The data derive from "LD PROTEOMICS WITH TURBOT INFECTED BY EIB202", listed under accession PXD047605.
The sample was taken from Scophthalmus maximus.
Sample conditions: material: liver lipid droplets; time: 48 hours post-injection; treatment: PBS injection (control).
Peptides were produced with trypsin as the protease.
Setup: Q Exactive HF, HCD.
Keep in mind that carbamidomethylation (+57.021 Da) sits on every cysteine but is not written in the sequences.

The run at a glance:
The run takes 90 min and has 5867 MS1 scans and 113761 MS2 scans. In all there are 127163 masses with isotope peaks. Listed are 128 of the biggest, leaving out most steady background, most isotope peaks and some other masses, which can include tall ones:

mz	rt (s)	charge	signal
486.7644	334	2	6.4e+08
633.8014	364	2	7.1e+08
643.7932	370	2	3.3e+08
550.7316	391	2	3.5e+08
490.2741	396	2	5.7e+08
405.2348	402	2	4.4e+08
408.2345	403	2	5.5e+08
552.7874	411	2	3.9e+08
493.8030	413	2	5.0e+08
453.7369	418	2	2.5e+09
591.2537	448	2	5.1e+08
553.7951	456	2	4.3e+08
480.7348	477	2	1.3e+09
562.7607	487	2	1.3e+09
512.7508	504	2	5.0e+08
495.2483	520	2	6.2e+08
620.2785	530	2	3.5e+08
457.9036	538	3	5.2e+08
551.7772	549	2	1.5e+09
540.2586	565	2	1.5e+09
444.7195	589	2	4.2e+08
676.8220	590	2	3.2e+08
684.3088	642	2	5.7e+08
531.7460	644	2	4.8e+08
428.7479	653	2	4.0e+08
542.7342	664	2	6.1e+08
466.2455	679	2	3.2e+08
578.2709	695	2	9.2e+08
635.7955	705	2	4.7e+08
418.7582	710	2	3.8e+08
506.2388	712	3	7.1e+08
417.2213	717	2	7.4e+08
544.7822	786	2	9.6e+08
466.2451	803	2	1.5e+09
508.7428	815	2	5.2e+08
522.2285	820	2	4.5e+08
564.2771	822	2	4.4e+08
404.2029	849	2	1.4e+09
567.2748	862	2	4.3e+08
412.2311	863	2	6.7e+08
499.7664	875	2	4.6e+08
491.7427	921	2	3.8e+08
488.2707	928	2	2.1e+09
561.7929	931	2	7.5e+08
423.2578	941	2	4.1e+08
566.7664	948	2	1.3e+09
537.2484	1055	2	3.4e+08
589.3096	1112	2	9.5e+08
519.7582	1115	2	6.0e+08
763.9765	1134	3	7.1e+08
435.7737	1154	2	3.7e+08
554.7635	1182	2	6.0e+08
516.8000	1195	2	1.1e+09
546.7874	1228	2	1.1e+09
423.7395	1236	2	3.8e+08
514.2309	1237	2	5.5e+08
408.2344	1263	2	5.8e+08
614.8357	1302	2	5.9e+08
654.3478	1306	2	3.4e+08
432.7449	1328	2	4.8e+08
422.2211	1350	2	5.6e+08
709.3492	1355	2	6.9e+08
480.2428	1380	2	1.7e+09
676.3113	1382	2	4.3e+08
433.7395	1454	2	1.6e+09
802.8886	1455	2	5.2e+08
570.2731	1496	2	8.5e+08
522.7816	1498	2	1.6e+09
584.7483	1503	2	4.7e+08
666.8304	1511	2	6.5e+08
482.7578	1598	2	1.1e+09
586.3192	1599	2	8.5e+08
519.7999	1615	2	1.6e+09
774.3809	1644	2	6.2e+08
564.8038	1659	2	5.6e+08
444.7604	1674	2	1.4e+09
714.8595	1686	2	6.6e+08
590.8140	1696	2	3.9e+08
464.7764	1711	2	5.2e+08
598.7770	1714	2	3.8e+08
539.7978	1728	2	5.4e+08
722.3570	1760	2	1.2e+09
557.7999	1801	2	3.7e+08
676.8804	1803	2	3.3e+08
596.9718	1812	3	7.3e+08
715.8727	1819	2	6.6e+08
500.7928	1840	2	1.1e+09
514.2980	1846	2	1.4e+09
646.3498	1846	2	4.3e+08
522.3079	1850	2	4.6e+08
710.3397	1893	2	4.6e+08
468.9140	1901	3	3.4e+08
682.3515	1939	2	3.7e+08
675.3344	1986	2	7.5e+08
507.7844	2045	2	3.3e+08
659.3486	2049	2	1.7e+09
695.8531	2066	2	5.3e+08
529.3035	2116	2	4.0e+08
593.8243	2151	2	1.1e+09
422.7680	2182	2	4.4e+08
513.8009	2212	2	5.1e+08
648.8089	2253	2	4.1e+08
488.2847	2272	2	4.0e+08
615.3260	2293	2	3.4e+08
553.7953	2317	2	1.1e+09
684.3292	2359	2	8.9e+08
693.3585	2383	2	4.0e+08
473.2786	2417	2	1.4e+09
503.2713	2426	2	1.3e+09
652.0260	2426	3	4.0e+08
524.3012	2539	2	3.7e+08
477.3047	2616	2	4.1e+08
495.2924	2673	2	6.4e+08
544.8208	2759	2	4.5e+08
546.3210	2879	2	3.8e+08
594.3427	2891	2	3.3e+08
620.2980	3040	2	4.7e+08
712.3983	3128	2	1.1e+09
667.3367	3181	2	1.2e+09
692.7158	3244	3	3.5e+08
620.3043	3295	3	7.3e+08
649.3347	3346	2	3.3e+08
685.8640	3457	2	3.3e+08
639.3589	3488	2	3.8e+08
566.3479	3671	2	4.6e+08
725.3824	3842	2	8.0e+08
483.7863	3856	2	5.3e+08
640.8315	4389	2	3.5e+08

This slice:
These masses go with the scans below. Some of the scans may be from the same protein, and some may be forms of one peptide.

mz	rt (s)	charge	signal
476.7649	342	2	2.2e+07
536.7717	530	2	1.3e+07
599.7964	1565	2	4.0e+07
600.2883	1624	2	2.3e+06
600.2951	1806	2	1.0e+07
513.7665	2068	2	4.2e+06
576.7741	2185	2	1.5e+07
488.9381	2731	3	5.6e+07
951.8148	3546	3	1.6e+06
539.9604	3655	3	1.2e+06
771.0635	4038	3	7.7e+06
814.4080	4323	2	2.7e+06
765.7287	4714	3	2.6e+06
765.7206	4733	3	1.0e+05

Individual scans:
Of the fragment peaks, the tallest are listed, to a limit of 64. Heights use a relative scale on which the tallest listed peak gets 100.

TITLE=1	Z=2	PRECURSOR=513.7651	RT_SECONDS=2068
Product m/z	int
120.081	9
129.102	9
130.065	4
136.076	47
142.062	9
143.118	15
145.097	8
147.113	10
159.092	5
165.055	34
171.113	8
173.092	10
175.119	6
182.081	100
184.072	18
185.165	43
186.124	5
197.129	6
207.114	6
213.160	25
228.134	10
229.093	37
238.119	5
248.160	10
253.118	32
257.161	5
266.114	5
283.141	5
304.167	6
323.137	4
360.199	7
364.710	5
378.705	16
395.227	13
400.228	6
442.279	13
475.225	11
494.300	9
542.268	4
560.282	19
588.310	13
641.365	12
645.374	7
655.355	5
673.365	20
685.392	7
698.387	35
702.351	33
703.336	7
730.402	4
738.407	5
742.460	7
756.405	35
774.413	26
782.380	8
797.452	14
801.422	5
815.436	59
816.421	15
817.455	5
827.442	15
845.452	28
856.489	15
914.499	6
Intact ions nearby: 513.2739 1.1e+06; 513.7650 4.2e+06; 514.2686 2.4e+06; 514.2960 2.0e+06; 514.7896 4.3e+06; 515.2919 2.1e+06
Peptide call: KGSTWLTAY
ID confidence: high
Other contenders: none
Protein: Complement component C3 isoform 3 (LOC118312169, A0A2U9BPE7)
Annotation: 182.081 = y1, 253.118 = y2, 186.124 = b2, 560.282 = b5, 673.365 = b6, 774.413 = b7, 845.452 = b8, 542.268 = b5-H2O, 655.355 = b6-H2O, 756.405 = b7-H2O, 378.705 = b7-H2O++, 827.442 = b8-H2O, 645.374 = a6, 817.455 = a8, 136.076 = Y immonium, 159.092 = W immonium

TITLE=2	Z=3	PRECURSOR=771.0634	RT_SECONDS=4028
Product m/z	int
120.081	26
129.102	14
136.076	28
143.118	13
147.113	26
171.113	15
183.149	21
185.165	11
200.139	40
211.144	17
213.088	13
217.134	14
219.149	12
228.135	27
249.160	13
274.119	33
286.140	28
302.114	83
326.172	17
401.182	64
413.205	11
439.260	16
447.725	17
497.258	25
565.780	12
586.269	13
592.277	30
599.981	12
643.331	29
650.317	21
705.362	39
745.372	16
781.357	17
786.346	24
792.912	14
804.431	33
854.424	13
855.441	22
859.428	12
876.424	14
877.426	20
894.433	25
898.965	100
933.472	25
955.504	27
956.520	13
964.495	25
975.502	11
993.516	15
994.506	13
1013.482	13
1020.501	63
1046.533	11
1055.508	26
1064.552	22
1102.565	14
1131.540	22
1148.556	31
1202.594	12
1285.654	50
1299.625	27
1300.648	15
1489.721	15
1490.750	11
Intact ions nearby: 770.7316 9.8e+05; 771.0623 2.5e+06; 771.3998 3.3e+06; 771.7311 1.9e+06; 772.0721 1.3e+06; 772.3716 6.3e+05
Peptide call: VFTM[Oxidation]ANTLVAVQSEVICDAVK
ID confidence: high
Other contenders: none
Protein: Complement component C3 isoform 3 (LOC118312169, A0A2U9BPE7)
Annotation: 147.113 = y1, 592.277 = y5, 705.362 = y6, 804.431 = y7, 933.472 = y8, 1020.501 = y9, 1148.556 = y10, 781.357 = b7, 894.433 = b8, 993.516 = b9, 1064.552 = b10, 129.102 = y1-H2O, 1131.540 = y10-NH3, 565.780 = y10-H2O++, 1300.648 = y12-H2O, 876.424 = b8-H2O, 877.426 = b8-NH3, 975.502 = b9-H2O, 1046.533 = b10-H2O, 1489.721 = b14-H2O, 219.149 = a2, 286.140 = int(DAV), 120.081 = F immonium

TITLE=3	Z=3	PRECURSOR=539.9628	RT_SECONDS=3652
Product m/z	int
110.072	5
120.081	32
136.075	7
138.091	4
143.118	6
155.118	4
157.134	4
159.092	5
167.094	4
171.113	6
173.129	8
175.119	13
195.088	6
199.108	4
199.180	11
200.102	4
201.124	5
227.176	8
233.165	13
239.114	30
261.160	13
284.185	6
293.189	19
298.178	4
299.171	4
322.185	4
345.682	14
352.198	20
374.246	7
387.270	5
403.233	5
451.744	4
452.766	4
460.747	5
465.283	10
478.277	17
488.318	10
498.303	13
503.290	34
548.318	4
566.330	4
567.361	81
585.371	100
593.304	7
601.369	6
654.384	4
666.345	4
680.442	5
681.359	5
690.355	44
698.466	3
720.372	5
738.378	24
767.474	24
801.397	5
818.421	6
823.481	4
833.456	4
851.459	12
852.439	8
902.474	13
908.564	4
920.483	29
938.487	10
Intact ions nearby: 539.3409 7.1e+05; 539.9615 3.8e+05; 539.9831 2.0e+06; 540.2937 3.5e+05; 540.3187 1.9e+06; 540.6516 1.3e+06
Peptide call: FLILNAQQPDGVFR
ID confidence: high
Other contenders: none
Protein: Complement component C3 isoform 3 (LOC118312169, A0A2U9BPE7)
Annotation: 175.119 = y1, 322.185 = y2, 478.277 = y4, 593.304 = y5, 690.355 = y6, 345.682 = y6++, 818.421 = y7, 261.160 = b2, 374.246 = b3, 601.369 = b5, 801.397 = y7-NH3, 233.165 = a2, 299.171 = int(LNA), 120.081 = F immonium

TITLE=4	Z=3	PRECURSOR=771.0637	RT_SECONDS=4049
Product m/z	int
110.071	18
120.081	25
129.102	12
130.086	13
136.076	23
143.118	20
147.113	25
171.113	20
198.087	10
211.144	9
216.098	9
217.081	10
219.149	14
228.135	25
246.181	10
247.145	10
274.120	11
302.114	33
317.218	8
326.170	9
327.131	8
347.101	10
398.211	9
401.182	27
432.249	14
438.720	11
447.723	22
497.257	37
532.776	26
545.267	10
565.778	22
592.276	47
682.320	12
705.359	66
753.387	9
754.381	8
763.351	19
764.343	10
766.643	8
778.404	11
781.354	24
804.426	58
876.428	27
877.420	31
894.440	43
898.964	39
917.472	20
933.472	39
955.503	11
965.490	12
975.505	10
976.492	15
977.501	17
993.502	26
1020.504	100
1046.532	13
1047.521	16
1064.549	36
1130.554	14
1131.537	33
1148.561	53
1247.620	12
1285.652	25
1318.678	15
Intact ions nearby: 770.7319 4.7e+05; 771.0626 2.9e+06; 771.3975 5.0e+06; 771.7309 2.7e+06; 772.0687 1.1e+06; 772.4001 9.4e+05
Same precursor as scan 2 and at about the same time. The peaks in common include that scan's b10, y1, y5, y6, y7, y8, y9 and y10.
Peptide call: VFTM[Oxidation]ANTLVAVQSEVICDAVK
ID confidence: high
Other contenders: none
Protein: Complement component C3 isoform 3 (LOC118312169, A0A2U9BPE7)
Annotation: 147.113 = y1, 246.181 = y2, 317.218 = y3, 432.249 = y4, 592.276 = y5, 705.359 = y6, 804.426 = y7, 933.472 = y8, 1020.504 = y9, 1148.561 = y10, 1247.620 = y11, 1318.678 = y12, 247.145 = b2, 781.354 = b7, 894.440 = b8, 993.502 = b9, 1064.549 = b10, 129.102 = y1-H2O, 130.086 = y1-NH3, 1130.554 = y10-H2O, 1131.537 = y10-NH3, 565.778 = y10-H2O++, 763.351 = b7-H2O, 876.428 = b8-H2O, 877.420 = b8-NH3, 975.505 = b9-H2O, 1046.532 = b10-H2O, 1047.521 = b10-NH3, 219.149 = a2, 143.118 = int(VA-CO), 171.113 = int(VA), 198.087 = int(NT-H2O), 216.098 = int(NT), 217.081 = int(SE), 228.135 = int(VQ), 274.120 = int(IC), 347.101 = int(CDA), 120.081 = F immonium

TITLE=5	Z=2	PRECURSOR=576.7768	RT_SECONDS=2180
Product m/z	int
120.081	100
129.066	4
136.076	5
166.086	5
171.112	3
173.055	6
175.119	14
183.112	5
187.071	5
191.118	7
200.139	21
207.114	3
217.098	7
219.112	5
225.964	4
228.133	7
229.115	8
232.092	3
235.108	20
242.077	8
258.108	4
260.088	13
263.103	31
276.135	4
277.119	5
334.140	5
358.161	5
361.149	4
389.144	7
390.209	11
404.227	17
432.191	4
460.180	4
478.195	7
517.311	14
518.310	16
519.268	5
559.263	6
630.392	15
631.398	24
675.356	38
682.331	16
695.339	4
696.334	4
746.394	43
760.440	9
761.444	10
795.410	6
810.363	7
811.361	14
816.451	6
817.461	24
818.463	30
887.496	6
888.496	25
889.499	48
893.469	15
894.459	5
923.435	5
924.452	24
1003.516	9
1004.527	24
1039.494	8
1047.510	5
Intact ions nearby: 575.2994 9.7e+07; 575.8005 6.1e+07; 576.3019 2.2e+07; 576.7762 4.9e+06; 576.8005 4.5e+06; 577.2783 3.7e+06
Peptide call: DGSFAVWTNR
ID confidence: high
Other contenders: none
Protein: Complement component C3 isoform 3 (LOC118312169, A0A2U9BPE7)
Annotation: 175.119 = y1, 390.209 = y3, 675.356 = y5, 746.394 = y6, 893.469 = y7, 519.268 = y9++, 173.055 = b2, 260.088 = b3, 478.195 = b5, 559.263 = y4-NH3, 242.077 = b3-H2O, 389.144 = b4-H2O, 460.180 = b5-H2O, 232.092 = a3, 120.081 = F immonium
Further peaks fit a co-eluting peptide: FDAGELITQR/2 at m/z 575.30, with 263.103 = b2, 334.140 = b3, 404.227 = y3, 517.311 = y4, 630.392 = y5, 887.496 = y8

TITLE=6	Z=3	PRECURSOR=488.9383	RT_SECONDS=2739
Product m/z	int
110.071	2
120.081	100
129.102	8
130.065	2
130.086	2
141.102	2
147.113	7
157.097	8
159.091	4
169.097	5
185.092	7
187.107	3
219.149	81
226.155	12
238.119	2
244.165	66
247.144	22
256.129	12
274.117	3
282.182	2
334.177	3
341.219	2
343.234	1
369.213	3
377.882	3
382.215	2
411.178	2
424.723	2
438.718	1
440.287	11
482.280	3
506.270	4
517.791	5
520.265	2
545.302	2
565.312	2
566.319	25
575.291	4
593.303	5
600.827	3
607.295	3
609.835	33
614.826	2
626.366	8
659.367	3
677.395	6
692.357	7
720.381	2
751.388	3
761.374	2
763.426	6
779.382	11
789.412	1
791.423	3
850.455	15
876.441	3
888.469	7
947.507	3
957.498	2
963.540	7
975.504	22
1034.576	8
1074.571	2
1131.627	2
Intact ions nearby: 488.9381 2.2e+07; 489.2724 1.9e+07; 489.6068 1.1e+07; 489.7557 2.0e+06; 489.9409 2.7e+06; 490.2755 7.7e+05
Peptide call: FVSPALSHWPVPK
ID confidence: high
Other contenders: none
Protein: Complement component C3 isoform 3 (LOC118312169, A0A2U9BPE7)
Annotation: 147.113 = y1, 244.165 = y2, 343.234 = y3, 440.287 = y4, 626.366 = y5, 763.426 = y6, 382.215 = y6++, 850.455 = y7, 963.540 = y8, 1034.576 = y9, 517.791 = y9++, 1131.627 = y10, 566.319 = y10++, 377.882 = y10+++, 609.835 = y11++, 659.367 = y12++, 247.144 = b2, 334.177 = b3, 129.102 = y1-H2O, 130.086 = y1-NH3, 226.155 = y2-H2O, 600.827 = y11-H2O++, 219.149 = a2, 141.102 = int(PA-CO), 157.097 = int(SP-CO), 169.097 = int(PA), 185.092 = int(SP), 187.107 = int(VS), 238.119 = int(SPA-H2O), 256.129 = int(SPA), 282.182 = int(PAL), 369.213 = int(SPAL), 411.178 = int(SHW), 506.270 = int(PALSH), 520.265 = int(HWPV), 110.071 = H immonium, 120.081 = F immonium, 159.091 = W immonium

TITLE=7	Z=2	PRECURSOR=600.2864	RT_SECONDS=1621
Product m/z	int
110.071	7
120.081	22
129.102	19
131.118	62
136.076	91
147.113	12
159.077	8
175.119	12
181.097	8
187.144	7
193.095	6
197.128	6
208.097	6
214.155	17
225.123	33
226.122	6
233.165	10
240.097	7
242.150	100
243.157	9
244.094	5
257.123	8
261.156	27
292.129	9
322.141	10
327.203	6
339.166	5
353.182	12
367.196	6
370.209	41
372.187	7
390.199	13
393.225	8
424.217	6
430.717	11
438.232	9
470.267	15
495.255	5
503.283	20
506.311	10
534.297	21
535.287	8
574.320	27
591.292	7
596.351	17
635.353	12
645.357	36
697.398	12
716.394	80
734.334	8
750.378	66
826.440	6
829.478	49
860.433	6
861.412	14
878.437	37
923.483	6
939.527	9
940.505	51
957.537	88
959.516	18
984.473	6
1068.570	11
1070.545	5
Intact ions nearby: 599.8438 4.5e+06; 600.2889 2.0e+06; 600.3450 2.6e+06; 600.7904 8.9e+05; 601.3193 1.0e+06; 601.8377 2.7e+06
Peptide call: TGYQN[Deamidated]ELAFR
ID confidence: high
Other contenders: none
Protein: Complement component C3 isoform 3 (LOC118312169, A0A2U9BPE7)
Annotation: 175.119 = y1, 393.225 = y3, 506.311 = y4, 635.353 = y5, 750.378 = y6, 878.437 = y7, 159.077 = b2, 322.141 = b3, 860.433 = y7-H2O, 861.412 = y7-NH3, 430.717 = y7-H2O++, 120.081 = F immonium, 136.076 = Y immonium

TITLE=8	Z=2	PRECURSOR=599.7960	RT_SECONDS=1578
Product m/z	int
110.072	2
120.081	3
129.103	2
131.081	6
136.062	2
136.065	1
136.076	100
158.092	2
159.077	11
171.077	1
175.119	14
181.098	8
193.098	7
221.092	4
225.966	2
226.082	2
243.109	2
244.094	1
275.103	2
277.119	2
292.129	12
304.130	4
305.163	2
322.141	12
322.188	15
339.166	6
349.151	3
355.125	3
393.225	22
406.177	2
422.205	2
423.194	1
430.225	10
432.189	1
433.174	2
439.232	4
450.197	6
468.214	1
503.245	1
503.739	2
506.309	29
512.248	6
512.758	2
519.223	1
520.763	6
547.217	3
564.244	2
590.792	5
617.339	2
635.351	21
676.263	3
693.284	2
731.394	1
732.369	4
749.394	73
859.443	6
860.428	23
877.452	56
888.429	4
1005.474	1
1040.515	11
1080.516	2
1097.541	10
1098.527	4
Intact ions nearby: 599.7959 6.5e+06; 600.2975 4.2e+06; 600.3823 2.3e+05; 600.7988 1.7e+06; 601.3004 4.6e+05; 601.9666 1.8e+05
Relative to scan 7, the neutral mass is about 0.98 Da lighter. Recurring here: that scan's b2, b3, y1, y3, y4 and y5. Shifted by that mass: scan 7's y6 to 749.394, y7 to 877.452.
Peptide call: TGYQNELAFR
ID confidence: high
Other contenders: none
Protein: Complement component C3 isoform 3 (LOC118312169, A0A2U9BPE7)
Annotation: 175.119 = y1, 322.188 = y2, 393.225 = y3, 506.309 = y4, 635.351 = y5, 749.394 = y6, 877.452 = y7, 439.232 = y7++, 1040.515 = y8, 520.763 = y8++, 1097.541 = y9, 159.077 = b2, 322.141 = b3, 450.197 = b4, 564.244 = b5, 693.284 = b6, 158.092 = y1-NH3, 305.163 = y2-NH3, 617.339 = y5-H2O, 732.369 = y6-NH3, 859.443 = y7-H2O, 860.428 = y7-NH3, 430.225 = y7-H2O++, 512.248 = y8-NH3++, 1080.516 = y9-NH3, 304.130 = b3-H2O, 432.189 = b4-H2O, 433.174 = b4-NH3, 547.217 = b5-NH3, 676.263 = b6-NH3, 131.081 = a2, 422.205 = a4, 590.792 = p-H2O++, 193.098 = int(GY-CO), 221.092 = int(GY), 226.082 = int(NE-H2O), 243.109 = int(QN), 244.094 = int(NE), 292.129 = int(YQ), 349.151 = int(GYQ), 120.081 = F immonium, 136.076 = Y immonium

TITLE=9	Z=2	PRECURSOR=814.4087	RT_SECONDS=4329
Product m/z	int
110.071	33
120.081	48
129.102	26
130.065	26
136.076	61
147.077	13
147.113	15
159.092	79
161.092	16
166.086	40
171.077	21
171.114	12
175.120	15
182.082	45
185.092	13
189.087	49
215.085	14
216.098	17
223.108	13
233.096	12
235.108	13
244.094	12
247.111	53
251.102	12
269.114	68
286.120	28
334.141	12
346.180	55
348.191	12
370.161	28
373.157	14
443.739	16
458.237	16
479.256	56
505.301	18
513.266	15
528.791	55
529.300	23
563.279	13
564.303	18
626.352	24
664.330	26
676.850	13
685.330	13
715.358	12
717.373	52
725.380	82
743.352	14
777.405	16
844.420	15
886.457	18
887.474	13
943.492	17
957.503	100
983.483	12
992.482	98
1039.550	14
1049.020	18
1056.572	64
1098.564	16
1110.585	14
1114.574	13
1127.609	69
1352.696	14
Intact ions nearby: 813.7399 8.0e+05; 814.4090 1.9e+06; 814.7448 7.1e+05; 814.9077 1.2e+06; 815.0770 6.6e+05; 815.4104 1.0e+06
Peptide call: LPSLTNPYAVAMTSY
ID confidence: high
Other contenders: none
Protein: Complement component C3 isoform 3 (LOC118312169, A0A2U9BPE7)
Annotation: 182.082 = y1, 269.114 = y2, 370.161 = y3, 626.352 = b6, 957.503 = b9, 1056.572 = b10, 1127.609 = b11, 251.102 = y2-H2O, 1039.550 = b10-NH3, 1110.585 = b11-NH3, 513.266 = int(PSLTN), 136.076 = Y immonium

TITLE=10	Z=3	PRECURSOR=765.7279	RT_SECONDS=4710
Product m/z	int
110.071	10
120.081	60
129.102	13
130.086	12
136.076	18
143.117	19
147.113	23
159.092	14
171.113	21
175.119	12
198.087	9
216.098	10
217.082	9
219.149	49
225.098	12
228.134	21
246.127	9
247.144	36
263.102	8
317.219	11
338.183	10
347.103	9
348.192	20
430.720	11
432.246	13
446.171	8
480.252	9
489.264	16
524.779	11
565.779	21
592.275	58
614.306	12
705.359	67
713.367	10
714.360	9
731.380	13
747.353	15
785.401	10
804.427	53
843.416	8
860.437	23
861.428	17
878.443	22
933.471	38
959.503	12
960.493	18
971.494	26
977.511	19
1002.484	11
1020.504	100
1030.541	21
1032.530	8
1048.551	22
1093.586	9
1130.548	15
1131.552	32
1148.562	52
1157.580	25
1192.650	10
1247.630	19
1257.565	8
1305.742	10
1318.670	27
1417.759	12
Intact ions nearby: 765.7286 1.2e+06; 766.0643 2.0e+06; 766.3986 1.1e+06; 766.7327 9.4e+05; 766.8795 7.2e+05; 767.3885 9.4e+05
Relative to scan 2, this peptide measures about 16.01 Da lighter. Recurring here: scan 2's y1, y5, y6, y7, y8, y9 and y10. Moved by the same mass: that scan's b8 to 878.443, b9 to 977.511, b10 to 1048.551.
Peptide call: VFTMANTLVAVQSEVICDAVK
ID confidence: high
Other contenders: none
Protein: Complement component C3 isoform 3 (LOC118312169, A0A2U9BPE7)
Annotation: 147.113 = y1, 317.219 = y3, 432.246 = y4, 592.275 = y5, 705.359 = y6, 804.427 = y7, 933.471 = y8, 1020.504 = y9, 1148.562 = y10, 1247.630 = y11, 1318.670 = y12, 247.144 = b2, 348.192 = b3, 878.443 = b8, 977.511 = b9, 1048.551 = b10, 129.102 = y1-H2O, 130.086 = y1-NH3, 1002.484 = y9-H2O, 1130.548 = y10-H2O, 565.779 = y10-H2O++, 747.353 = b7-H2O, 860.437 = b8-H2O, 959.503 = b9-H2O, 960.493 = b9-NH3, 1030.541 = b10-H2O, 219.149 = a2, 143.117 = int(VA-CO), 171.113 = int(VA), 198.087 = int(NT-H2O), 216.098 = int(NT), 217.082 = int(SE), 228.134 = int(VQ), 347.103 = int(CDA), 446.171 = int(CDAV), 120.081 = F immonium

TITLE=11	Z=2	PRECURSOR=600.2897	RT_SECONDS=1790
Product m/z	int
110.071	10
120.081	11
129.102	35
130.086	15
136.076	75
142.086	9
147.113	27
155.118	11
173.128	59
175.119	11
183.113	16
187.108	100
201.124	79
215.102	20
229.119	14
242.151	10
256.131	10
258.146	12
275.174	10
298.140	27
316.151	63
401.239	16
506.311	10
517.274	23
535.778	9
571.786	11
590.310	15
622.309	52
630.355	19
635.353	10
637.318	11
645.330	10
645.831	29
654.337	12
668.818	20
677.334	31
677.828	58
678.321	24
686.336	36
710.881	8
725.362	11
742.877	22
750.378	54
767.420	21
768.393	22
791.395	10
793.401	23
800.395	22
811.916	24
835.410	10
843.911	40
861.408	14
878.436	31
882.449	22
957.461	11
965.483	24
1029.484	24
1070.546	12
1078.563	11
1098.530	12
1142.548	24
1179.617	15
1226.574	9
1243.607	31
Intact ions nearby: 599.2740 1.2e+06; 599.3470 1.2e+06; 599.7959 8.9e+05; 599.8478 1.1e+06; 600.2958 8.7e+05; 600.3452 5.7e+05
Same precursor as scan 7, but 3 min later. Shared peaks include that scan's y1, y4, y5, y6 and y7.
Peptide call: TGYQN[Deamidated]ELAFR
ID confidence: fairly high
Other contenders: none
Protein: Complement component C3 isoform 3 (LOC118312169, A0A2U9BPE7)
Annotation: 175.119 = y1, 506.311 = y4, 635.353 = y5, 750.378 = y6, 878.436 = y7, 1098.530 = y9, 861.408 = y7-NH3, 120.081 = F immonium, 136.076 = Y immonium

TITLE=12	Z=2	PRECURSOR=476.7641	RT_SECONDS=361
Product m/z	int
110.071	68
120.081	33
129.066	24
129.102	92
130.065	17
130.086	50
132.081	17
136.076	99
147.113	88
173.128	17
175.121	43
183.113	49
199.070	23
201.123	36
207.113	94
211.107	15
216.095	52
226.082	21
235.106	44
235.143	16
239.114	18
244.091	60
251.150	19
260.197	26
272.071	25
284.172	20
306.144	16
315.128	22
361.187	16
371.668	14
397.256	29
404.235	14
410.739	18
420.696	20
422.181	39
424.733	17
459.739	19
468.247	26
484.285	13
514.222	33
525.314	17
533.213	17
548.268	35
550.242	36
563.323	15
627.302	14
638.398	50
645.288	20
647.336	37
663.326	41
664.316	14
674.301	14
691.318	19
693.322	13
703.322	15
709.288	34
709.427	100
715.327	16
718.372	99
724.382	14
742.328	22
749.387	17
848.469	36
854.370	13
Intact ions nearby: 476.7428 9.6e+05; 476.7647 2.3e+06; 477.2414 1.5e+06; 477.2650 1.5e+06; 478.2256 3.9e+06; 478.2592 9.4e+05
Peptide call: NEALQHIK
ID confidence: high
Other contenders: none
Protein: Complement component C3 isoform 3 (LOC118312169, A0A2U9BPE7)
Annotation: 147.113 = y1, 260.197 = y2, 397.256 = y3, 525.314 = y4, 638.398 = y5, 709.427 = y6, 244.091 = b2, 315.128 = b3, 693.322 = b6, 129.102 = y1-H2O, 130.086 = y1-NH3, 410.739 = y7-H2O++, 226.082 = b2-H2O, 216.095 = a2, 468.247 = p-NH3++, 110.071 = H immonium
Further peaks fit a co-eluting peptide: AYAVSQADK/2 at m/z 476.74, with 235.106 = b2, 306.144 = b3, 548.268 = y5, 647.336 = y6, 718.372 = y7

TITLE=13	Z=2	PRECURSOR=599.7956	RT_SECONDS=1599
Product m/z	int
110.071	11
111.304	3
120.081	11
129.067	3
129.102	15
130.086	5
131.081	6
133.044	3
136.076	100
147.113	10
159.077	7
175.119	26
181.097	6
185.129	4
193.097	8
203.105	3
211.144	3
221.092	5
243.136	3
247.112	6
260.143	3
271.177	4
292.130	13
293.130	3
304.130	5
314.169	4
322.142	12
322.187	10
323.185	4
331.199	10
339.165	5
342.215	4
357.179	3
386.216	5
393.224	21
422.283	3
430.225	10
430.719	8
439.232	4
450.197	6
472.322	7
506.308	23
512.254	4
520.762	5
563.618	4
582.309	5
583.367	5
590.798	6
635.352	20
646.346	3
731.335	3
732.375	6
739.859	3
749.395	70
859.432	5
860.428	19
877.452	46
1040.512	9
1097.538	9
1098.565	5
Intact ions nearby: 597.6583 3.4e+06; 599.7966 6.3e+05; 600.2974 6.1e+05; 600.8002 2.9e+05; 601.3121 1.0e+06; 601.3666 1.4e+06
Same precursor as scan 8 and at about the same time. Recurring here: that scan's y4, y5, y6, y7, y7++, y8, y8++ and y9.
Peptide call: TGYQNELAFR
ID confidence: high
Other contenders: none
Protein: Complement component C3 isoform 3 (LOC118312169, A0A2U9BPE7)
Annotation: 175.119 = y1, 322.187 = y2, 393.224 = y3, 506.308 = y4, 635.352 = y5, 749.395 = y6, 877.452 = y7, 439.232 = y7++, 1040.512 = y8, 520.762 = y8++, 1097.538 = y9, 159.077 = b2, 322.142 = b3, 450.197 = b4, 732.375 = y6-NH3, 859.432 = y7-H2O, 860.428 = y7-NH3, 430.225 = y7-H2O++, 430.719 = y7-NH3++, 512.254 = y8-NH3++, 304.130 = b3-H2O, 131.081 = a2, 590.798 = p-H2O++, 185.129 = int(LA), 193.097 = int(GY-CO), 221.092 = int(GY), 243.136 = int(EL), 292.130 = int(YQ), 314.169 = int(ELA), 339.165 = int(NEL-H2O), 357.179 = int(NEL), 120.081 = F immonium, 136.076 = Y immonium

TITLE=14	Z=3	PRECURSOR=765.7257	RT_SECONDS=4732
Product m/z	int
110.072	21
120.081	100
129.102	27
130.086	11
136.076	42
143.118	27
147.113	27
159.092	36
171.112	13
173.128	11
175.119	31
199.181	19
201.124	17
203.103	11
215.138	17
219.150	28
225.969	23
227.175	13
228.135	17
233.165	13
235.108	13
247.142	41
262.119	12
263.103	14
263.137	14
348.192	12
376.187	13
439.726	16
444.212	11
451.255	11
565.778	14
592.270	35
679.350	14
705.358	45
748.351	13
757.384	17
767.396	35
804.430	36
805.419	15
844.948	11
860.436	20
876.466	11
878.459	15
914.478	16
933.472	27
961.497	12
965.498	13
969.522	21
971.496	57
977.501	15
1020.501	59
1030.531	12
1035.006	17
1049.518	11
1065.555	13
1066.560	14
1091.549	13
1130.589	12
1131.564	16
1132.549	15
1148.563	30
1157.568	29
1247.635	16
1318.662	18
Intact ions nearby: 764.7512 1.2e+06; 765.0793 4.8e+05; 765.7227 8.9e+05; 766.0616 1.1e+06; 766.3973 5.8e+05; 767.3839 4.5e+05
The same precursor as scan 10 and at about the same time. The peaks in common include scan 10's y5, y6, y7, y8, y9, y10, y11 and y12.
Peptide call: VFTMANTLVAVQSEVICDAVK
ID confidence: high
Other contenders: none
Protein: Complement component C3 isoform 3 (LOC118312169, A0A2U9BPE7)
Annotation: 147.113 = y1, 592.270 = y5, 705.358 = y6, 804.430 = y7, 933.472 = y8, 1020.501 = y9, 1148.563 = y10, 1247.635 = y11, 1318.662 = y12, 247.142 = b2, 348.192 = b3, 878.459 = b8, 977.501 = b9, 129.102 = y1-H2O, 130.086 = y1-NH3, 565.778 = y10-H2O++, 965.498 = y18-H2O++, 860.436 = b8-H2O, 1030.531 = b10-H2O, 1130.589 = b11-NH3, 219.150 = a2, 143.118 = int(VA-CO), 171.112 = int(VA), 215.138 = int(TL), 228.135 = int(VQ), 444.212 = int(VQSE), 120.081 = F immonium

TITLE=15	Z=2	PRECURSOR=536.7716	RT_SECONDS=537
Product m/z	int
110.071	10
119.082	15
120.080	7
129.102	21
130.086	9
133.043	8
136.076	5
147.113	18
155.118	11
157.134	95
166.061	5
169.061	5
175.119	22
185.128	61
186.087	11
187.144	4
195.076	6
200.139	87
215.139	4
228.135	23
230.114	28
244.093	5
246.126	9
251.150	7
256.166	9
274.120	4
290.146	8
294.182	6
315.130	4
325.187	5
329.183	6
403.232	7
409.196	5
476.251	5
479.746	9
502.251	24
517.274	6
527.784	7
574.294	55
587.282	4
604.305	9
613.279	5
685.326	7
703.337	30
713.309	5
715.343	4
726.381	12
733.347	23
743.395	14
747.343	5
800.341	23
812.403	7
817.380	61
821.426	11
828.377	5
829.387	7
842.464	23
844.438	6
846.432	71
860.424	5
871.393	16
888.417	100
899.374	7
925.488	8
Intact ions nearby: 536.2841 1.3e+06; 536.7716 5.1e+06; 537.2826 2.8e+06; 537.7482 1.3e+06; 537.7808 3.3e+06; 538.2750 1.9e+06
Peptide call: ALANEGNLDR
ID confidence: high
Other contenders: none
Protein: Complement component C3 isoform 3 (LOC118312169, A0A2U9BPE7)
Annotation: 175.119 = y1, 290.146 = y2, 403.232 = y3, 517.274 = y4, 574.294 = y5, 703.337 = y6, 817.380 = y7, 409.196 = y7++, 888.417 = y8, 185.128 = b2, 256.166 = b3, 685.326 = y6-H2O, 871.393 = y8-NH3, 157.134 = a2, 186.087 = int(AN), 200.139 = int(NL-CO), 228.135 = int(NL), 244.093 = int(NE), 315.130 = int(ANE)

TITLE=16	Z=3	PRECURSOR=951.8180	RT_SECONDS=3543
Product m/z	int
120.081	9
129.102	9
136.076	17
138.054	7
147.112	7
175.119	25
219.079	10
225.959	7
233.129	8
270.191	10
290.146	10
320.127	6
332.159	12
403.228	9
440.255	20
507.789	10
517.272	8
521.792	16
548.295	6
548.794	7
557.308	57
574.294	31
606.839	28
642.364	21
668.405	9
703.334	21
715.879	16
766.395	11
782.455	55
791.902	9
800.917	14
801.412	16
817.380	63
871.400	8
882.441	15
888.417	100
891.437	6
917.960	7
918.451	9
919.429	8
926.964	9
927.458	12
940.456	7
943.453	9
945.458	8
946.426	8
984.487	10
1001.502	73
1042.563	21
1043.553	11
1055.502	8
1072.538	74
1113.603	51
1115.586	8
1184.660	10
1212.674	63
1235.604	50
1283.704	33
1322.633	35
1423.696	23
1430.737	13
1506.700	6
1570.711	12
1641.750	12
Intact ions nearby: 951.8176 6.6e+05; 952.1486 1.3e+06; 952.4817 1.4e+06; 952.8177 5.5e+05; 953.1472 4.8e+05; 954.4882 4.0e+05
Compared with scan 15, this peptide measures about 1780.90 Da heavier. Shared peaks include scan 15's y1, y2, y3, y4, y5, y6, y7 and y8.
Peptide call: RLPSLTNPYAVAM[Oxidation]TSYALANEGNLDR
ID confidence: fairly high
Other contenders: none
Protein: Complement component C3 isoform 3 (LOC118312169, A0A2U9BPE7)
Annotation: 175.119 = y1, 290.146 = y2, 403.228 = y3, 517.272 = y4, 574.294 = y5, 703.334 = y6, 817.380 = y7, 888.417 = y8, 1001.502 = y9, 1072.538 = y10, 1235.604 = y11, 1322.633 = y12, 1423.696 = y13, 1570.711 = y14, 1641.750 = y15, 270.191 = b2, 668.405 = b6, 782.455 = b7, 440.255 = b8++, 1042.563 = b9, 521.792 = b9++, 1113.603 = b10, 557.308 = b10++, 1212.674 = b11, 606.839 = b11++, 1283.704 = b12, 642.364 = b12++, 1430.737 = b13, 715.879 = b13++, 766.395 = b14++, 891.437 = b16++, 926.964 = b17++, 871.400 = y8-NH3, 984.487 = y9-NH3, 1055.502 = y10-NH3, 548.295 = b10-H2O++, 548.794 = b10-NH3++, 800.917 = b15-H2O++, 801.412 = b15-NH3++, 882.441 = b16-H2O++, 917.960 = b17-H2O++, 918.451 = b17-NH3++, 219.079 = int(AM[Oxidation]), 320.127 = int(AM[Oxidation]T), 332.159 = int(PYA), 136.076 = Y immonium, 927.458 = b17++ isotope

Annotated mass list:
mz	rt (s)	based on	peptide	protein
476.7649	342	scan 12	NEALQHIK	Complement component C3 isoform 3 (A0A2U9BPE7)
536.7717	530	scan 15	ALANEGNLDR	Complement component C3 isoform 3 (A0A2U9BPE7)
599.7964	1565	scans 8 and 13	TGYQNELAFR	Complement component C3 isoform 3 (A0A2U9BPE7)
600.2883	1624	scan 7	TGYQN[Deamidated]ELAFR	Complement component C3 isoform 3 (A0A2U9BPE7)
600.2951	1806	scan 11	TGYQN[Deamidated]ELAFR	Complement component C3 isoform 3 (A0A2U9BPE7)
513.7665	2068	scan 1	KGSTWLTAY	Complement component C3 isoform 3 (A0A2U9BPE7)
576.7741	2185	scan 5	DGSFAVWTNR	Complement component C3 isoform 3 (A0A2U9BPE7)
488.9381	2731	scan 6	FVSPALSHWPVPK	Complement component C3 isoform 3 (A0A2U9BPE7)
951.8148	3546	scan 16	RLPSLTNPYAVAM[Oxidation]TSYALANEGNLDR	Complement component C3 isoform 3 (A0A2U9BPE7)
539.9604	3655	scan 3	FLILNAQQPDGVFR	Complement component C3 isoform 3 (A0A2U9BPE7)
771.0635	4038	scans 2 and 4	VFTM[Oxidation]ANTLVAVQSEVICDAVK	Complement component C3 isoform 3 (A0A2U9BPE7)
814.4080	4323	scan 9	LPSLTNPYAVAMTSY	Complement component C3 isoform 3 (A0A2U9BPE7)
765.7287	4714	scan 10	VFTMANTLVAVQSEVICDAVK	Complement component C3 isoform 3 (A0A2U9BPE7)
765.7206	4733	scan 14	VFTMANTLVAVQSEVICDAVK	Complement component C3 isoform 3 (A0A2U9BPE7)

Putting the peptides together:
- Scans 1, 2, 3, 4, 5, 6, 7, 8, 9, 10, 11, 12, 13, 14, 15 and 16: 10 peptides of Complement component C3 isoform 3 (LOC118312169, A0A2U9BPE7). These scans cover residues 1039-1056, 1059-1077, 1081-1115, 1174-1199 and 1205-1217 of its 1658 residues.